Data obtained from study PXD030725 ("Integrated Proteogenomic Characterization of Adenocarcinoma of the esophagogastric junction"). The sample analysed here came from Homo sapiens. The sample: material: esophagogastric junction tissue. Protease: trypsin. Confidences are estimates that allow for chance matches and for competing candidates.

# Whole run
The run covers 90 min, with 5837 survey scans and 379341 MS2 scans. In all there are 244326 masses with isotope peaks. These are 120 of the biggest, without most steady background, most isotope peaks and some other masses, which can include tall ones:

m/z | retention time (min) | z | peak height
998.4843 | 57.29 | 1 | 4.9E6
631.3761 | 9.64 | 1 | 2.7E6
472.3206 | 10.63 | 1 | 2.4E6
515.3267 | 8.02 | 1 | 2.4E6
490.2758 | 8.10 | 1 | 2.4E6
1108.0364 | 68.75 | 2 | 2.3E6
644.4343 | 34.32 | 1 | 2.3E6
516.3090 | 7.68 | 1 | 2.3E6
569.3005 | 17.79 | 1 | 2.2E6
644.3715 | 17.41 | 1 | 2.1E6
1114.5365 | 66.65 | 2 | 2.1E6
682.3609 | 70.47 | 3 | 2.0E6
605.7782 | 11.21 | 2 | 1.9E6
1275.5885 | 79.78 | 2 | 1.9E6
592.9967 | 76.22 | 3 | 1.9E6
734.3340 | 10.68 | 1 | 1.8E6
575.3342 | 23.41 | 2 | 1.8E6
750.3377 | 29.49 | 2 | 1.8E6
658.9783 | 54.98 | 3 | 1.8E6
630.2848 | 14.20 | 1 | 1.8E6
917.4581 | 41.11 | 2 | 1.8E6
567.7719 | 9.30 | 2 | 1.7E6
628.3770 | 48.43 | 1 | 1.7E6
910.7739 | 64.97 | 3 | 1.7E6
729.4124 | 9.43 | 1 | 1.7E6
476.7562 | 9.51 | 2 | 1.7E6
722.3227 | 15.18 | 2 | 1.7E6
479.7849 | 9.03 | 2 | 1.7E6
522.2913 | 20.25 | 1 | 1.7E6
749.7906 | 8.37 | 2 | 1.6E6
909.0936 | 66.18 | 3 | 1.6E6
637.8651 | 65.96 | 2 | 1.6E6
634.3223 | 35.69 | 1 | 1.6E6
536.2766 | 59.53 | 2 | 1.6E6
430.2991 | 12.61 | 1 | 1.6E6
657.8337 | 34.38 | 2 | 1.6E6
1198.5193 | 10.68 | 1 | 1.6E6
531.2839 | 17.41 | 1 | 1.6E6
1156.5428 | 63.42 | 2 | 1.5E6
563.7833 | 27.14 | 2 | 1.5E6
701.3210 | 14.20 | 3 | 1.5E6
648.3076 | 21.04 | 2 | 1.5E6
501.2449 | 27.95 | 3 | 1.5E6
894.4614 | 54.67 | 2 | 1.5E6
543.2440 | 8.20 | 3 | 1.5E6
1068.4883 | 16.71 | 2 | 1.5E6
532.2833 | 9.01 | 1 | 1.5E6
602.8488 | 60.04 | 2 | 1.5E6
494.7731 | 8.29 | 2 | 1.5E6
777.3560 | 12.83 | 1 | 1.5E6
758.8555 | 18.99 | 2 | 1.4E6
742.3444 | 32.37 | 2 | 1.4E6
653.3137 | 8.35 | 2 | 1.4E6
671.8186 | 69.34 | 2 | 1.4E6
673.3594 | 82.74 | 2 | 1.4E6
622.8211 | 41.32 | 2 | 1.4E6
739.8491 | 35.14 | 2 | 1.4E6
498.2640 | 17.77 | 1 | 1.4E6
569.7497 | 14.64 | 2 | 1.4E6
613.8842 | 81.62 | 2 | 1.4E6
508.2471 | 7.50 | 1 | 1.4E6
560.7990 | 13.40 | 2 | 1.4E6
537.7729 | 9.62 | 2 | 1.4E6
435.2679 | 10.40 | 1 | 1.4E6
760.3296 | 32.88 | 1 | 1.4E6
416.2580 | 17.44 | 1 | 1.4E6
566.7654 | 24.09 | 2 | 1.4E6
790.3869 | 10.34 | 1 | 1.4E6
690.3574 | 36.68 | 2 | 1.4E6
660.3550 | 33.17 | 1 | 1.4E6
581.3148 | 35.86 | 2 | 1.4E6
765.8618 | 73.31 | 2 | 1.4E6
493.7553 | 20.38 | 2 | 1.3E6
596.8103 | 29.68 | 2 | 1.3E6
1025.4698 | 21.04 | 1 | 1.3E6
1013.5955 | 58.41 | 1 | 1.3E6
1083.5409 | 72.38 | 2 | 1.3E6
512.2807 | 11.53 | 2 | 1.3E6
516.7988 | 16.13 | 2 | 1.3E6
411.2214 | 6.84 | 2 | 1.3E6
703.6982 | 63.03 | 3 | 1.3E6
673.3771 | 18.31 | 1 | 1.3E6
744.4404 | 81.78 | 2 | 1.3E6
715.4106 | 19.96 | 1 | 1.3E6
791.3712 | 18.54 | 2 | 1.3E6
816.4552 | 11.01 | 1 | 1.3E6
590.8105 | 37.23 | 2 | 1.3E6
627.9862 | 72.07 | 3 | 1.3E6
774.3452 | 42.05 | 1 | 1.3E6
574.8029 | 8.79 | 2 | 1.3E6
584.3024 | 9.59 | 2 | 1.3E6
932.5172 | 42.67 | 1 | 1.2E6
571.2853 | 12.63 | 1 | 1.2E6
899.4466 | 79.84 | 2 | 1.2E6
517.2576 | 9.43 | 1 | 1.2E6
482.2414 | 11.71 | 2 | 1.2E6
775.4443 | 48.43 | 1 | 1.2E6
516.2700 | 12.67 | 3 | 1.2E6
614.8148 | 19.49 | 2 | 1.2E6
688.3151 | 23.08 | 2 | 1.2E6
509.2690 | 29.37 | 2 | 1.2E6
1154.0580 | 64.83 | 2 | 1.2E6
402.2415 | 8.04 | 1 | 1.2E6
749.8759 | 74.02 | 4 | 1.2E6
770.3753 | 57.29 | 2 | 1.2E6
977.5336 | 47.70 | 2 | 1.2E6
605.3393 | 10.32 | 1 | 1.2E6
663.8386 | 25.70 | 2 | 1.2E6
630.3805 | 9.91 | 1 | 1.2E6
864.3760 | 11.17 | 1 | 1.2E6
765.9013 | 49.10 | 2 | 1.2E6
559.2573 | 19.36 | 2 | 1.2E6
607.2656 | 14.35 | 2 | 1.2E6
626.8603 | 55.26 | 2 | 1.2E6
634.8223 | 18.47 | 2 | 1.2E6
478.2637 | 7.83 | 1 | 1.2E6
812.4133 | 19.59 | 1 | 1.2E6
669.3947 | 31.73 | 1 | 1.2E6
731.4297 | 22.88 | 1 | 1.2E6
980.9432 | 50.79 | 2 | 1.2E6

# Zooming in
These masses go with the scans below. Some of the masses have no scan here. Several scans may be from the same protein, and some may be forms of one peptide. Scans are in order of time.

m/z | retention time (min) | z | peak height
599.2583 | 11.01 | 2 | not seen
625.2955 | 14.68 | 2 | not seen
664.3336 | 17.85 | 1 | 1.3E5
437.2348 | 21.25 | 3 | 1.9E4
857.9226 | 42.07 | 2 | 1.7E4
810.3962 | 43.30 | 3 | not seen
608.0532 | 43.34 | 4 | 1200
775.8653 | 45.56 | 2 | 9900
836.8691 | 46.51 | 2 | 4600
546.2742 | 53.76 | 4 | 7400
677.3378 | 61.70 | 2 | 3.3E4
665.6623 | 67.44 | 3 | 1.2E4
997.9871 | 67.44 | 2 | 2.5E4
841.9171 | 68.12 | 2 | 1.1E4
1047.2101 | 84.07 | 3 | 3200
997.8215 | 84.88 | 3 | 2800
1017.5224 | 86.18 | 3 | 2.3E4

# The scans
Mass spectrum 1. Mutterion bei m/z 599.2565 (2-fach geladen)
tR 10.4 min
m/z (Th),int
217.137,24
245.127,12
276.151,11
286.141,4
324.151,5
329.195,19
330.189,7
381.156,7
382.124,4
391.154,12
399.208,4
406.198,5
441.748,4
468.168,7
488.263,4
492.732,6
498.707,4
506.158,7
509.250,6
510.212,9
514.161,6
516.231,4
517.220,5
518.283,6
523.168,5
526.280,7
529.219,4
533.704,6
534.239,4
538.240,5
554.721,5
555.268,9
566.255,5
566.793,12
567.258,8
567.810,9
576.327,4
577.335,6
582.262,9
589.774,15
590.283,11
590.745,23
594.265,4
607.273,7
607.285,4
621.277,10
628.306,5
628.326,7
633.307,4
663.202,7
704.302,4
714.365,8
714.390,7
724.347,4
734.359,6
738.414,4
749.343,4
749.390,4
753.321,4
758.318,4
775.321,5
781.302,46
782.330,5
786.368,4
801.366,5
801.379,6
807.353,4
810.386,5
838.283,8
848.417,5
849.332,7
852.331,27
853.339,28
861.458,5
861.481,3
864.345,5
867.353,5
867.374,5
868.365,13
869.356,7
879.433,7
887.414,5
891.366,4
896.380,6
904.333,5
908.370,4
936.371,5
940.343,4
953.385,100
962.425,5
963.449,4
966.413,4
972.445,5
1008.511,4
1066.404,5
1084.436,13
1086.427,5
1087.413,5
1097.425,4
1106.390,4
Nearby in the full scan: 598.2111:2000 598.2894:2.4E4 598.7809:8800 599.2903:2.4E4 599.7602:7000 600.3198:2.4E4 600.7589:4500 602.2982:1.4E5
Annotation: y2 at 276.15; y4 at 534.24; y5 at 621.28; y6 at 781.30; y6^2 at 391.15; y7 at 852.33; y8 at 953.39; y9 at 1084.44; b2 at 245.13; y4-18 at 516.23; y4-17 at 517.22; y8-17 at 936.37; y9-18 at 1066.40; y9-18^2 at 533.70; b4-18 at 399.21; b7-18 at 775.32; a2 at 217.14; p-17^2 at 590.75; C(cam)SEE internal at 506.16; y7 M+1 at 853.34
Peptide matches: {"IMTAC(cam)SEEEK": 0.99}
From: Dystonin (DST, Q03001)

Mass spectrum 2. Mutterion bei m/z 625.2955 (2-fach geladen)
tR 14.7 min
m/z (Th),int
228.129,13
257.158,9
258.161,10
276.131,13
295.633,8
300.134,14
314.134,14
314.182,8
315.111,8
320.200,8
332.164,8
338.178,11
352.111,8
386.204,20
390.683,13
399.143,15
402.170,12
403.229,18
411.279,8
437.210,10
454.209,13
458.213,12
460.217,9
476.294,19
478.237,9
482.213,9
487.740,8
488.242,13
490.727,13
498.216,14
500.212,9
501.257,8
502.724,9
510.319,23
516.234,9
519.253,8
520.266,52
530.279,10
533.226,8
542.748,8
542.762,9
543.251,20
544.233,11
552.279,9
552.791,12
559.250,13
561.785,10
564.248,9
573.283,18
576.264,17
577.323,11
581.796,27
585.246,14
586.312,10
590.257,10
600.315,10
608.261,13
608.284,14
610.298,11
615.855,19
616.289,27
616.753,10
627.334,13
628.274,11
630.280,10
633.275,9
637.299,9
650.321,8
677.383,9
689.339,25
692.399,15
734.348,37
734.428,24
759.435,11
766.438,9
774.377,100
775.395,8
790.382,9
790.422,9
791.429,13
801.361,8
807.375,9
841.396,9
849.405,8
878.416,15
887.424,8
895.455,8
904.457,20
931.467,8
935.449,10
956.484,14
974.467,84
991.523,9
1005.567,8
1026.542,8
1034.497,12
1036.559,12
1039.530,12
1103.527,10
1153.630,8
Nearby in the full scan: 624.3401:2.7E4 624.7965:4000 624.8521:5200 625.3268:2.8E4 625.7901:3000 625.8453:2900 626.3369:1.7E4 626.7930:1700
Annotation: y2 at 338.18; y4 at 590.26; y5 at 689.34; y6 at 790.38; y8 at 974.47; y8^2 at 487.74; b2 at 276.13; b4 at 460.22; y9-18^2 at 542.76; b5-18 at 543.25; b5-17 at 544.23; b7-17^2 at 390.68; p-18^2 at 616.29
Peptide matches: {"FQPSTVHDYR": 0.95}
From: Dystonin (DST, Q03001)

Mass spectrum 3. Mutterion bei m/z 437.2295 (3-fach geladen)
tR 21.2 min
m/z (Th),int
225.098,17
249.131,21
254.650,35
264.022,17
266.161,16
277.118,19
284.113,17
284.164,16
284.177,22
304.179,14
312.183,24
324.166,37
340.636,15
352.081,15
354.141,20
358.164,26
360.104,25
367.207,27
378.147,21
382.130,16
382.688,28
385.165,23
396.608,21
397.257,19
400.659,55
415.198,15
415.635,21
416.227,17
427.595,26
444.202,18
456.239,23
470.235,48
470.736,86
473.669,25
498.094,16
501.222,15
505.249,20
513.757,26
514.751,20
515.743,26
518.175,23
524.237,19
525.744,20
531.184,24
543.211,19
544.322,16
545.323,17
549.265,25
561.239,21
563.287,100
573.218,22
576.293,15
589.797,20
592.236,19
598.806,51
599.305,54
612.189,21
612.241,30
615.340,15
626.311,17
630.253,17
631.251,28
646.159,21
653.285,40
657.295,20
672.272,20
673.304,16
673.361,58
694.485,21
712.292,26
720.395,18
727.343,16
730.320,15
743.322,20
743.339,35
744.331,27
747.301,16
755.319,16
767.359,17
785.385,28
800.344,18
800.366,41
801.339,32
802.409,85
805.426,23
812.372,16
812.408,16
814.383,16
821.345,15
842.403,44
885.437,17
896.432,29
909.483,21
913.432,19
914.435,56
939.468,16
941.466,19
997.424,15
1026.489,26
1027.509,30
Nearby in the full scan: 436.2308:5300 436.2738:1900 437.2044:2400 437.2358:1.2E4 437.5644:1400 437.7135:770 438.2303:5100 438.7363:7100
Annotation: y2 at 284.18; y3 at 397.26; y4 at 544.32; y5 at 673.36; y6 at 802.41; y7 at 939.47; y7^2 at 470.24; y8 at 1026.49; y9^2 at 563.29; y10^2 at 598.81; b5^2 at 254.65; b8 at 913.43; b9^2 at 513.76; y2-18 at 266.16; y6-17 at 785.39; y8-17^2 at 505.25; y10-18^2 at 589.80; VSH internal at 324.17; SHE internal at 354.14; y10^2 M+1 at 599.31
Peptide matches: {"LAVSHEEFLHK": 0.99}
From: Dystonin (DST, Q03001)

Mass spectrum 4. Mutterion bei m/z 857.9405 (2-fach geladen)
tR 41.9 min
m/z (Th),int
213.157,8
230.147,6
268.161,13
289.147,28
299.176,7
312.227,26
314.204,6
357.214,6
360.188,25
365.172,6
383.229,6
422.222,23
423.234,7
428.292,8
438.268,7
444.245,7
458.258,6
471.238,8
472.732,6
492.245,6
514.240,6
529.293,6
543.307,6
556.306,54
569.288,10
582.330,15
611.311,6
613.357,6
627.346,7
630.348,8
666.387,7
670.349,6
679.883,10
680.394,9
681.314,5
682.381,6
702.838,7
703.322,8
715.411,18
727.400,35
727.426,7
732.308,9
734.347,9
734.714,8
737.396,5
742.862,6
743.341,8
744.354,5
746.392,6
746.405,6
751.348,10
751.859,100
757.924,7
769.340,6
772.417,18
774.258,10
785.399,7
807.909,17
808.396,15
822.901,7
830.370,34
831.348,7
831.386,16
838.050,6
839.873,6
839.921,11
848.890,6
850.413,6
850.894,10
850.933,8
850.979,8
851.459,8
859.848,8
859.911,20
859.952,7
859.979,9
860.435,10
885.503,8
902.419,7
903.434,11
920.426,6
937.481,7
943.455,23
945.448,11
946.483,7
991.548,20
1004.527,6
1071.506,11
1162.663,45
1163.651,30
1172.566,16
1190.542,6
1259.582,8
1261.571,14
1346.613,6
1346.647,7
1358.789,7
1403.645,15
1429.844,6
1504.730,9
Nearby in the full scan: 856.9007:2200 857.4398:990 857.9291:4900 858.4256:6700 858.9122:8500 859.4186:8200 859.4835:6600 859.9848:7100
Annotation: y4 at 422.22; y5 at 569.29; y6 at 670.35; y7 at 830.37; y8 at 943.46; y9 at 1071.51; y10 at 1172.57; y11 at 1259.58; y12 at 1346.61; y13 at 1403.65; y14^2 at 751.86; y15^2 at 808.40; b2 at 213.16; b3 at 312.23; b6 at 543.31; b8 at 772.42; b9 at 885.50; y2-18 at 230.15; y14-18^2 at 742.86; y14-17^2 at 743.34; b5-18 at 438.27; IVGS internal at 357.21
Peptide matches: {"VIVGSSTQLC(cam)TFSSTK": 0.99}
From: Solute carrier family 25 member 35 (SLC25A35, Q3KQZ1)

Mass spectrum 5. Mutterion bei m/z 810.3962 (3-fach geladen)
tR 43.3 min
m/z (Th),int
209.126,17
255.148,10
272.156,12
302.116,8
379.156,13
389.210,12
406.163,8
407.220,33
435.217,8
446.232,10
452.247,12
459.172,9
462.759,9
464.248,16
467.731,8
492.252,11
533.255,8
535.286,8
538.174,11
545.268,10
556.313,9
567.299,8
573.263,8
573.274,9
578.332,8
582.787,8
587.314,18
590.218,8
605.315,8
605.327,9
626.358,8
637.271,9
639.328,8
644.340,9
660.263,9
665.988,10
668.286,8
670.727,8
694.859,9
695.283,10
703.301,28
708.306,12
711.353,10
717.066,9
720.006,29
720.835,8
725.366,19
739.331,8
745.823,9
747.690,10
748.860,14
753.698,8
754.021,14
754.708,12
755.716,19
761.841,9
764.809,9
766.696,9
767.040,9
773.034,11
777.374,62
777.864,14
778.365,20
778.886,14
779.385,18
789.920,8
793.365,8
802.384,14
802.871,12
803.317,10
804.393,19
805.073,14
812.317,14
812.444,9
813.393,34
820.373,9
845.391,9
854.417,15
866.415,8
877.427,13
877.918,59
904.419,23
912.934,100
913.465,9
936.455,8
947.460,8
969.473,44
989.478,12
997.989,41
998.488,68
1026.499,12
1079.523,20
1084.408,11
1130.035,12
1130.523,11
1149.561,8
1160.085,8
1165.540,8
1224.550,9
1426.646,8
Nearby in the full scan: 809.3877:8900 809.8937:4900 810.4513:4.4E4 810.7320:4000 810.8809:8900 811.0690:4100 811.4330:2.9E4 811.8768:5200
Annotation: y5 at 567.30; y7 at 725.37; y8 at 854.42; y10 at 1026.50; y14^2 at 748.86; y15^2 at 777.37; y17^2 at 877.43; y18^2 at 912.93; y19^2 at 969.47; y20^2 at 997.99; y21^2 at 1079.52; y22^2 at 1130.04; y22^3 at 753.70; b3 at 272.16; b4 at 435.22; b5 at 492.25; b6 at 605.33; y11-18^2 at 573.27; y13-18^2 at 711.35; y18-17^2 at 904.42; y20-17^2 at 989.48; y23-18^2 at 1149.56; b6-18 at 587.31; b16-18^2 at 779.39; a5 at 464.25; p-18^3 at 804.39; y20^2 M+1 at 998.49
Peptide matches: {"LGTYGLAEAGGYLHTAEGTHSPAR": 0.99}
From: Solute carrier family 25 member 35 (SLC25A35, Q3KQZ1)

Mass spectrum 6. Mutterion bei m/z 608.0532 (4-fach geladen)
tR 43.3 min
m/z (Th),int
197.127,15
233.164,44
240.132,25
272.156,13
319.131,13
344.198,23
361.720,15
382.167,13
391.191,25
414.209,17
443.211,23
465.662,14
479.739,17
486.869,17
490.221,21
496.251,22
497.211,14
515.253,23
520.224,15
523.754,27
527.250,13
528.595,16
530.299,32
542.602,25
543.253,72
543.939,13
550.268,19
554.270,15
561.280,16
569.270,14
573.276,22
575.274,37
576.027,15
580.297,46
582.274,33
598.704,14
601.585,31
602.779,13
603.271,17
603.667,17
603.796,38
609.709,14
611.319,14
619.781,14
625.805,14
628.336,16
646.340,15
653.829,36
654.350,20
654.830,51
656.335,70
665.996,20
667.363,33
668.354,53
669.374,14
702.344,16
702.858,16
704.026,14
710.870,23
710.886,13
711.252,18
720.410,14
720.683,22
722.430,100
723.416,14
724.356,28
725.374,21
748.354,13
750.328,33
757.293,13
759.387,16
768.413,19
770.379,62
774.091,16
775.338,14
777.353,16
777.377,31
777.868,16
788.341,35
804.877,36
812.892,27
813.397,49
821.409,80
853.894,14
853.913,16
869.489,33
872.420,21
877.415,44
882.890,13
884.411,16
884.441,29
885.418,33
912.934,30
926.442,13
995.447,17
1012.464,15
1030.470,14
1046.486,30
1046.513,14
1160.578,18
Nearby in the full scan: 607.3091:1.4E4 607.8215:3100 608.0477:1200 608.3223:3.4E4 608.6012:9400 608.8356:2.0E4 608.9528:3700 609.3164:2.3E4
The same neutral mass as scan 5, at another charge and at about the same time. Shared peaks include that scan's b3, y7, y15^2, y17^2 and y18^2.
Annotation: y6 at 668.35; y7 at 725.37; y11^2 at 582.27; y15^2 at 777.38; y16^2 at 812.89; y17^2 at 877.42; y18^2 at 912.93; b3 at 272.16; b14^2 at 702.34; y5-17 at 550.27; y11-18^2 at 573.28; b18-18^2 at 872.42; p-17^4 at 603.80; y16^2 M+1 at 813.40
Peptide matches: {"LGTYGLAEAGGYLHTAEGTHSPAR": 0.90}
From: Solute carrier family 25 member 35 (SLC25A35, Q3KQZ1)

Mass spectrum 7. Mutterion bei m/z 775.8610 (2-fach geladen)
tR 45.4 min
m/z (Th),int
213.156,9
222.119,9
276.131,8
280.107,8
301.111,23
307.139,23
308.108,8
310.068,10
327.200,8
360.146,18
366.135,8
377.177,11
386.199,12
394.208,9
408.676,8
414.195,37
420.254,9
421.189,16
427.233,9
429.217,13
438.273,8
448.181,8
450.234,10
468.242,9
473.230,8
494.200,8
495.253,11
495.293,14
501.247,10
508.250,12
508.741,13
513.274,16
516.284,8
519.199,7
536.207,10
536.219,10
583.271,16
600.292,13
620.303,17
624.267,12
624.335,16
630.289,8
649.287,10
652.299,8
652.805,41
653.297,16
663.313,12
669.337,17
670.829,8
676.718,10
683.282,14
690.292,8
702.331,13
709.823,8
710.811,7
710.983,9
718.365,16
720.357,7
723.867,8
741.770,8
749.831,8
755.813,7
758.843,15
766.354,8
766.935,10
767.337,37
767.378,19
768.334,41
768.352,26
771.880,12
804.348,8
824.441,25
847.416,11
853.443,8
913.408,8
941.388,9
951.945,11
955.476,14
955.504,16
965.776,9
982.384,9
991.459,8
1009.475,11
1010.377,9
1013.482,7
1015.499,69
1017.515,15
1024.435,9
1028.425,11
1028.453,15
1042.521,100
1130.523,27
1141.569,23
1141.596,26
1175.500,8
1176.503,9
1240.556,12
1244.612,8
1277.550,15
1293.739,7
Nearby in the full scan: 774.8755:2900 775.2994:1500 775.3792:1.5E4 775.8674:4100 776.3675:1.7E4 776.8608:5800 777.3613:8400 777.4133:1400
Annotation: y7 at 718.37; y8 at 847.42; y10 at 1015.50; y10^2 at 508.25; y11 at 1130.52; y13^2 at 702.33; b2 at 308.11; b3 at 421.19; b4 at 536.22; a2 at 280.11; p-17^2 at 767.34
Peptide matches: {"FC(cam)LDPAEGENSIAK": 0.90}
From: Dystonin (DST, Q03001)

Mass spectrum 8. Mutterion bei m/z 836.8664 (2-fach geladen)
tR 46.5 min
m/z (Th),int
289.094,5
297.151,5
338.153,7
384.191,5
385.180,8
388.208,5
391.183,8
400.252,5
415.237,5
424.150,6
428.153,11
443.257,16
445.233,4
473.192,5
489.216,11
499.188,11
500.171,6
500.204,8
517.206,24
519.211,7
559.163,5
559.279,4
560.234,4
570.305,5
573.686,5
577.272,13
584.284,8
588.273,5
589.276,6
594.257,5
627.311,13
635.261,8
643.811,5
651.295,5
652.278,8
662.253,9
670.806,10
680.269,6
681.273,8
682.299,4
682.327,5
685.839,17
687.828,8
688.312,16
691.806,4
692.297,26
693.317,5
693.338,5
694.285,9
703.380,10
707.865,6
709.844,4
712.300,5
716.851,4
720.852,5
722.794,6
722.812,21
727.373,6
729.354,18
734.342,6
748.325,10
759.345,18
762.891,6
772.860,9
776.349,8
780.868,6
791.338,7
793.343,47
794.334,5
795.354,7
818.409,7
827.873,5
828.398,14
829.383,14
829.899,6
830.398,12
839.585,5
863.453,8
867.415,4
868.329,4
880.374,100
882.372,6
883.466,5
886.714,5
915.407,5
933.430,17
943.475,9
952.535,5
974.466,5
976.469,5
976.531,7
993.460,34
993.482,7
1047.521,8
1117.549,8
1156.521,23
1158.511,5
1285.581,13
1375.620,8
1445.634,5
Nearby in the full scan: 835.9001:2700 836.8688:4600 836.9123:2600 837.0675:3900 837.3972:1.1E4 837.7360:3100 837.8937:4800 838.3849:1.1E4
Annotation: y4 at 577.27; y5 at 692.30; y8 at 993.46; y9 at 1156.52; y12^2 at 722.81; b5 at 517.21; b6 at 680.27; b7 at 793.34; b4-18 at 428.15; b6-18 at 662.25; a6 at 652.28; C(cam)GA internal at 289.09
Peptide matches: {"EVC(cam)GAYLSTDWSER": 0.99}
From: TBC1 domain family member 24 (TBC1D24, Q9ULP9)
Likely co-fragmented peptide: LEQGQAIDDLM(ox)PAQK [z=2] - y4 at 443.26; b6 at 627.31; y6 at 703.38; y7 at 818.41; y8 at 933.43; y10 at 1117.55

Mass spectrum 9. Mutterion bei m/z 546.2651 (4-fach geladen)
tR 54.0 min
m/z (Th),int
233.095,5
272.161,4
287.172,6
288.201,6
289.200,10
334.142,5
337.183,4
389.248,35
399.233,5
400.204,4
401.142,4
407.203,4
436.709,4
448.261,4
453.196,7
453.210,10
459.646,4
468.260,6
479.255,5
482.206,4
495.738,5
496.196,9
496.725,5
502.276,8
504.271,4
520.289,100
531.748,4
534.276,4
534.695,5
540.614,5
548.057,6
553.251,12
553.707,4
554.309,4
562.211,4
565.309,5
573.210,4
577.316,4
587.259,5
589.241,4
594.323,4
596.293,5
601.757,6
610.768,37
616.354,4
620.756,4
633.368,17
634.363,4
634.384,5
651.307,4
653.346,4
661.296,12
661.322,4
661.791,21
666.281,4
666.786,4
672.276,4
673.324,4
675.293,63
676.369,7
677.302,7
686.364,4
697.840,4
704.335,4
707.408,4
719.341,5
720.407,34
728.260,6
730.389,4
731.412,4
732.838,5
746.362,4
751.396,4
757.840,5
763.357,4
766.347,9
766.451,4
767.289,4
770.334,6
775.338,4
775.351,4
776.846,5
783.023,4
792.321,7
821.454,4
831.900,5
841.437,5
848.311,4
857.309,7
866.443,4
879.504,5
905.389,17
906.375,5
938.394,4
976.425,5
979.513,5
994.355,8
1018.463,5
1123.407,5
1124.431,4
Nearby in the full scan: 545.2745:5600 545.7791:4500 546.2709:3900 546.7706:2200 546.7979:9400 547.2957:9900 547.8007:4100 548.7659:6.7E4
Annotation: y2 at 288.20; y3 at 389.25; y4 at 520.29; y5 at 633.37; y6 at 720.41; b7 at 905.39; b7^2 at 453.20; b8 at 1018.46; b9^2 at 553.25; b10^2 at 610.77; b11^2 at 675.29; b13^2 at 775.35; b14^2 at 831.90; y4-18 at 502.28; y5-17 at 616.35; b10-18^2 at 601.76; b11-18^2 at 666.28; b13-18^2 at 766.35; MT internal at 233.10; DHIS internal at 453.21; b11-18^2 M+1 at 666.79
Peptide matches: {"LIEHC(cam)DHISDEISIMTLR": 0.99}
From: FHF complex subunit HOOK interacting protein 2A (FHIP2A, Q5W0V3)

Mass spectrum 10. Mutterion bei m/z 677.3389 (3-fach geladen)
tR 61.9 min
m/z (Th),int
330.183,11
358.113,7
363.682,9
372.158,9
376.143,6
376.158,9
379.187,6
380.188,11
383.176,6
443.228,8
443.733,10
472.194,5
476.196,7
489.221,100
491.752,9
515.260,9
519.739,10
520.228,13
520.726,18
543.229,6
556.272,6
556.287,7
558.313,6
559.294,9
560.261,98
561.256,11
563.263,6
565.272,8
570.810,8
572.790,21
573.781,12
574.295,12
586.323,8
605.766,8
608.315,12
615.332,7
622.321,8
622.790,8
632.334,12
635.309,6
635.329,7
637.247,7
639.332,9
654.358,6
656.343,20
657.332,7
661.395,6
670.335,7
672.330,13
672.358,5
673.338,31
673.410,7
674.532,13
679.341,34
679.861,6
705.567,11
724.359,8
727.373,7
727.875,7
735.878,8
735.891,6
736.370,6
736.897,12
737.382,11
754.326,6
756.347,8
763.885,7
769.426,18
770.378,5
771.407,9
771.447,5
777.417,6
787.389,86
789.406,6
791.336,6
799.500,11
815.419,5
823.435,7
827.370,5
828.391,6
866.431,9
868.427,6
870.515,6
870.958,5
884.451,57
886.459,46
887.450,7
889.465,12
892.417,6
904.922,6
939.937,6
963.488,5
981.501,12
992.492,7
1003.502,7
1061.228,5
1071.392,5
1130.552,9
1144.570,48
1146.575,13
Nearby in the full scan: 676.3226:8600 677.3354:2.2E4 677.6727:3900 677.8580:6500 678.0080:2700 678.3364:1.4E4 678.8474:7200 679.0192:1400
Annotation: y4 at 489.22; y5 at 560.26; y6 at 673.34; y7 at 787.39; y8 at 886.46; y8^2 at 443.73; y10 at 1146.58; y10^2 at 573.78; b3 at 380.19; b5 at 656.34; b6 at 769.43; b7 at 884.45; b8 at 981.50; b9 at 1144.57; b9^2 at 572.79; b10^2 at 622.32; b11^2 at 679.34; b12^2 at 735.89; b13^2 at 771.41; y4-17 at 472.19; y5-17 at 543.23; y10-17^2 at 565.27; y11-17^2 at 622.79; y13-17^2 at 735.88; b7-18 at 866.43; b8-18 at 963.49; b11-18^2 at 670.34; b12-17^2 at 727.37; b12-17^2 M+1 at 727.88
Peptide matches: {"IHEYLLDPYVNLAPGC(cam)R": 0.99}
From: FHF complex subunit HOOK interacting protein 2A (FHIP2A, Q5W0V3)

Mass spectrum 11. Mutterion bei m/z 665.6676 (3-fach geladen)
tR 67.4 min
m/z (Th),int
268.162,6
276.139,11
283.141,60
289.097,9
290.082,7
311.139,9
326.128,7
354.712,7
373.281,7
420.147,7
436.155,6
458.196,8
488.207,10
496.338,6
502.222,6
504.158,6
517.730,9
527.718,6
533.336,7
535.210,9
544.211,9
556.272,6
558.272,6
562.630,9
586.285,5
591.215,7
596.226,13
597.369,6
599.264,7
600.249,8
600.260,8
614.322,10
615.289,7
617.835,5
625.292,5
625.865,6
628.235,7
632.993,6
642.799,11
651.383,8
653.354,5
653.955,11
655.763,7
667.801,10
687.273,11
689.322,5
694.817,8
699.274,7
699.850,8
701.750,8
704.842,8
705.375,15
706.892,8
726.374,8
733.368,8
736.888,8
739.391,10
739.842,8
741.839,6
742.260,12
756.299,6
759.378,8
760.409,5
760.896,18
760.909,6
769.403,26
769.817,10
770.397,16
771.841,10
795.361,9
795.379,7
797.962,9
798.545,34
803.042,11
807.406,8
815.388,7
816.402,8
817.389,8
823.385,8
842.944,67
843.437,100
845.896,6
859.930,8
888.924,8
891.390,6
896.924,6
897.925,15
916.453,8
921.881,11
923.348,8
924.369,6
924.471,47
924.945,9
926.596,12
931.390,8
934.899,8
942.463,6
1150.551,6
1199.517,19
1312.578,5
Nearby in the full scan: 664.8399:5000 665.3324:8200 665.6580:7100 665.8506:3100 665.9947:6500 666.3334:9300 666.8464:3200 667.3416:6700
Annotation: y3 at 373.28; y8 at 926.60; y12^2 at 705.38; y13^2 at 769.40; y14^2 at 842.94; y15^2 at 924.47; b2 at 311.14; b8^2 at 535.21; b15^2 at 924.95; y13-18^2 at 760.41; y13-17^2 at 760.90; b9-17^2 at 591.22; b15-17^2 at 916.45; a2 at 283.14; y13-18^2 M+1 at 760.91
Peptide matches: {"FYFQC(cam)EGHEPTLLLIK": 0.90}
From: TBC1 domain family member 24 (TBC1D24, Q9ULP9)

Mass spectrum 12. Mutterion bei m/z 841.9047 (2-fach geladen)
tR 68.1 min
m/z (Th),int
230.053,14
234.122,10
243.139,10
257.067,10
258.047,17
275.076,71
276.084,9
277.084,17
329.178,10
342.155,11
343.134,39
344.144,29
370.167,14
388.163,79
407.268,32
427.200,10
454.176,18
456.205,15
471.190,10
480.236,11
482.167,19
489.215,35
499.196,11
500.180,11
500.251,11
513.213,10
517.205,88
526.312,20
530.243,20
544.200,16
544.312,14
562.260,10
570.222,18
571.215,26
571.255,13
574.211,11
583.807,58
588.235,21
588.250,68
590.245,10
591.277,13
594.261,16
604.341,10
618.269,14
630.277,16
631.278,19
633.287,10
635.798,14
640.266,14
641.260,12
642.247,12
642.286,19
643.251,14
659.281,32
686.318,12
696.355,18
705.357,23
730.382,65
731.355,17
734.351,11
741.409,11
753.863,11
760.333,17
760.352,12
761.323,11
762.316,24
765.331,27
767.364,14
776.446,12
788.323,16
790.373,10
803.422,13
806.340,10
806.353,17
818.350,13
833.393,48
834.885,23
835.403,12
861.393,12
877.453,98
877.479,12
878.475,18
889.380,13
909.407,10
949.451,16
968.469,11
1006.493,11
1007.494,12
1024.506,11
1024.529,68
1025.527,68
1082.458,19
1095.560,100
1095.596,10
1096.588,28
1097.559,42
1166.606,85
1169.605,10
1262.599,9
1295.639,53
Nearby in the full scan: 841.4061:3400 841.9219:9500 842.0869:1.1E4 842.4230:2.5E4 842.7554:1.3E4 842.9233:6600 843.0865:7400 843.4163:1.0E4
Annotation: y3 at 407.27; y6 at 730.38; y7 at 877.45; y8 at 1024.53; y9 at 1095.56; y10 at 1166.61; y10^2 at 583.81; y11 at 1295.64; b2 at 275.08; b3 at 388.16; b4 at 517.21; b5 at 588.25; b6 at 659.28; b7 at 806.35; b9 at 1082.46; y4-18 at 526.31; y8-17 at 1007.49; y12-17^2 at 696.36; b2-18 at 257.07; b4-18 at 499.20; b4-17 at 500.18; b5-17 at 571.22; b6-18 at 641.26; b6-17 at 642.25; b13-17^2 at 760.33; a4 at 489.22; p-17^2 at 833.39; GHF internal at 342.16; y8 M+1 at 1025.53
Peptide matches: {"C(cam)NLEAAFFEGHFLK": 0.99}
From: FHF complex subunit HOOK interacting protein 2A (FHIP2A, Q5W0V3)

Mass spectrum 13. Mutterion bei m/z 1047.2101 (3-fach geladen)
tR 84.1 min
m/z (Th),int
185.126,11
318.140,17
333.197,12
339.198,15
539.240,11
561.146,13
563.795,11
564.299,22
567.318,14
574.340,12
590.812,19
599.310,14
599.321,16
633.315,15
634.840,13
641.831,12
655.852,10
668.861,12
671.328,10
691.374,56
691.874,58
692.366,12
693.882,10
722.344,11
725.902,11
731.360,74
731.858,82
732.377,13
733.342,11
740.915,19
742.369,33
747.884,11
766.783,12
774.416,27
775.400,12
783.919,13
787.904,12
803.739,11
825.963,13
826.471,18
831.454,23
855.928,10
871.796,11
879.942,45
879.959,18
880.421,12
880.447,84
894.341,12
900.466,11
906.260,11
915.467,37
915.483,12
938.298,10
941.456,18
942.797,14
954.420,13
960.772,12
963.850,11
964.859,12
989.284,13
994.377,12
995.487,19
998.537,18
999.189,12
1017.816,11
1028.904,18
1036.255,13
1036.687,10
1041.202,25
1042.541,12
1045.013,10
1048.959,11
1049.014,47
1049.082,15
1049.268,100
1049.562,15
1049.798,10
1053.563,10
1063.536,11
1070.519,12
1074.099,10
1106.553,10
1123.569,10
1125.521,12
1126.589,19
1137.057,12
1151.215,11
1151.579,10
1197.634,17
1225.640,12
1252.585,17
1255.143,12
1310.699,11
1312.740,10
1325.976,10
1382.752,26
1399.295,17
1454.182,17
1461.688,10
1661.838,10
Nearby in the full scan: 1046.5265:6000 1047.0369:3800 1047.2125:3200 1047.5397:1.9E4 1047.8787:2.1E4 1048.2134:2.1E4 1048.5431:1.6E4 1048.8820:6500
Annotation: y2 at 333.20; y4 at 633.32; y5 at 732.38; y11 at 1461.69; y11^2 at 731.36; y12^2 at 787.90; y13 at 1661.84; y14^2 at 879.94; y15^2 at 915.47; y21^2 at 1225.64; b10 at 1126.59; b10^2 at 563.80; b11 at 1197.63; b11^2 at 599.32; b12 at 1310.70; b12^2 at 655.85; b13^2 at 691.37; y11-18^2 at 722.34; y17-18^2 at 998.54; y18-17^2 at 1063.54; b3-18 at 318.14; b11-17^2 at 590.81; b15-18^2 at 774.42; b16-17^2 at 831.45; b17-17^2 at 879.96; p-18^3 at 1041.20; b13^2 M+1 at 691.87; y11^2 M+1 at 731.86; y14^2 M+1 at 880.45
Peptide matches: {"FTSILQHAVEALAPSLPLQEDFVYHWK": 0.90}
From: FHF complex subunit HOOK interacting protein 2A (FHIP2A, Q5W0V3)

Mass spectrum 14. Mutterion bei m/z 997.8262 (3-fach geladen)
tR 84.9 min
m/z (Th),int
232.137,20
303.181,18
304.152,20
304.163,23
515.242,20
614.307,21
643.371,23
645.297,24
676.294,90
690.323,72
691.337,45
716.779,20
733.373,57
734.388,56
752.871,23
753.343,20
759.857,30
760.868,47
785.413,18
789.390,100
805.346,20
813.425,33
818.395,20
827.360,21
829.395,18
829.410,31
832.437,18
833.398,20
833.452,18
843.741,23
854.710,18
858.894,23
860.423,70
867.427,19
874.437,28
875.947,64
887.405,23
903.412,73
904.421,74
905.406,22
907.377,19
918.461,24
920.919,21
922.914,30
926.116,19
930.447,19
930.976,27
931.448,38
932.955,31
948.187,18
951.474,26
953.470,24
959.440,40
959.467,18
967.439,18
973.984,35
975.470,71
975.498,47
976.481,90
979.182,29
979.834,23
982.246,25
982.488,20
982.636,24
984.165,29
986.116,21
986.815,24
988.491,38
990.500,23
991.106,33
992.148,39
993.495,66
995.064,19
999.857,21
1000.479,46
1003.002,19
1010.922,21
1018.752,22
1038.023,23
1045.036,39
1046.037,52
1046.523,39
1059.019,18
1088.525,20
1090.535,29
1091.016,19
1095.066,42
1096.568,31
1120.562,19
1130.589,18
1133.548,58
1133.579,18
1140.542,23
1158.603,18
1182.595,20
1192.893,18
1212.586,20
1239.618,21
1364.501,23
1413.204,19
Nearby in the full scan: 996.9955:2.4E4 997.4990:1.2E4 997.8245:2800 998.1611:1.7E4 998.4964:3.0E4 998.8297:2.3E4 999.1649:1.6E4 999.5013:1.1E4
Annotation: y2 at 304.16; y5 at 676.29; y7 at 903.41; y18^2 at 1090.54; b11 at 1133.55; b16^2 at 874.44; b18^2 at 988.49; b19^2 at 1045.04; b21^2 at 1158.60; y10-17^2 at 614.31; p-17^3 at 992.15; y7 M+1 at 904.42
Peptide matches: {"APVTDTNIPSHLEQMLDILVQEENER": 0.90}
From: FHF complex subunit HOOK interacting protein 2A (FHIP2A, Q5W0V3)

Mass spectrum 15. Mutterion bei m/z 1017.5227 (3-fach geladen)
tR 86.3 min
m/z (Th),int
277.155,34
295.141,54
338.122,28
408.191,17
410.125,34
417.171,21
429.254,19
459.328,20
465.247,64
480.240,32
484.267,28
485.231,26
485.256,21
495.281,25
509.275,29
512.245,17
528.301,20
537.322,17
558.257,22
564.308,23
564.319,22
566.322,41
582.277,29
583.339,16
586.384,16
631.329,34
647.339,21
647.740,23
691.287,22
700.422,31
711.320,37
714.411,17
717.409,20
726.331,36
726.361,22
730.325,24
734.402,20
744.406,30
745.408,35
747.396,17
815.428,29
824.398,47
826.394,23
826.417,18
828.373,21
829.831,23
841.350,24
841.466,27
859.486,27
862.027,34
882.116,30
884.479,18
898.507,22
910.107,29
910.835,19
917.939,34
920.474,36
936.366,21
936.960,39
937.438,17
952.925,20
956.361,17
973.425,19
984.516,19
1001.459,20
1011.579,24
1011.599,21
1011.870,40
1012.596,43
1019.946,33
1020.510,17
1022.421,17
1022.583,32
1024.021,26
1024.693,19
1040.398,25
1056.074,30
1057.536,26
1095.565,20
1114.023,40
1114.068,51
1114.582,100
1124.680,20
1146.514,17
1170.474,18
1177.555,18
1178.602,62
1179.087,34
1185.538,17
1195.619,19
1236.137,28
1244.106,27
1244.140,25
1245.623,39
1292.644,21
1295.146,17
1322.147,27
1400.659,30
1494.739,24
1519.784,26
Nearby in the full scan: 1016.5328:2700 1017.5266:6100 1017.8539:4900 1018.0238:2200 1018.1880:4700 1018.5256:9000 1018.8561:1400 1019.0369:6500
Annotation: y8 at 898.51; y9 at 1011.60; y10 at 1124.68; y15^2 at 815.43; y20^2 at 1114.07; y21^2 at 1178.60; y22^2 at 1244.14; y24^2 at 1322.15; b2 at 295.14; b4 at 465.25; b5 at 564.32; b7 at 824.40
Peptide matches: {"FFIGVMEPQLMQTSEMGILTSTALLHR": 0.90}
From: FHF complex subunit HOOK interacting protein 2A (FHIP2A, Q5W0V3)

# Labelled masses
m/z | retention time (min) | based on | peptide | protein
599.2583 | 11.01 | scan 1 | IMTAC(cam)SEEEK | DST
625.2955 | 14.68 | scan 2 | FQPSTVHDYR | DST
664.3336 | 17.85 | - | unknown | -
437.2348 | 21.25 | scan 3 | LAVSHEEFLHK | DST
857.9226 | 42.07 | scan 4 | VIVGSSTQLC(cam)TFSSTK | SLC25A35
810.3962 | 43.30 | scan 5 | LGTYGLAEAGGYLHTAEGTHSPAR | SLC25A35
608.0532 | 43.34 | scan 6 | LGTYGLAEAGGYLHTAEGTHSPAR | SLC25A35
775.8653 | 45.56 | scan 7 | FC(cam)LDPAEGENSIAK | DST
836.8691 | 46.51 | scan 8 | EVC(cam)GAYLSTDWSER | TBC1D24
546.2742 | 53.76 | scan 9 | LIEHC(cam)DHISDEISIMTLR | FHIP2A
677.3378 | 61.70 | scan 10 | IHEYLLDPYVNLAPGC(cam)R | FHIP2A
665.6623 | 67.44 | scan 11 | FYFQC(cam)EGHEPTLLLIK | TBC1D24
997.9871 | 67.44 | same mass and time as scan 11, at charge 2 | FYFQC(cam)EGHEPTLLLIK | TBC1D24
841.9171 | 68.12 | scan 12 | C(cam)NLEAAFFEGHFLK | FHIP2A
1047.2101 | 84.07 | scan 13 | FTSILQHAVEALAPSLPLQEDFVYHWK | FHIP2A
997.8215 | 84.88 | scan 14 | APVTDTNIPSHLEQMLDILVQEENER | FHIP2A
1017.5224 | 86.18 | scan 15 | FFIGVMEPQLMQTSEMGILTSTALLHR | FHIP2A

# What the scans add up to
- Scans 1, 2, 3 and 7: 4 peptides of Dystonin (DST, Q03001). These scans cover residues 1957-1966, 3511-3521, 4983-4996 and 5895-5904 of its 7570 residues.
- Scans 4, 5 and 6: 2 peptides of Solute carrier family 25 member 35 (SLC25A35, Q3KQZ1). These scans cover residues 81-104 and 176-191 of its 300 residues.
- Scans 8 and 11: 2 peptides of TBC1 domain family member 24 (TBC1D24, Q9ULP9). These scans cover residues 382-397 and 402-415 of its 559 residues.
- Scans 9, 10, 12, 13, 14 and 15: 6 peptides of FHF complex subunit HOOK interacting protein 2A (FHIP2A, Q5W0V3). These scans cover residues 5-31, 45-70, 390-416, 456-473, 624-637 and 672-688 of its 765 residues.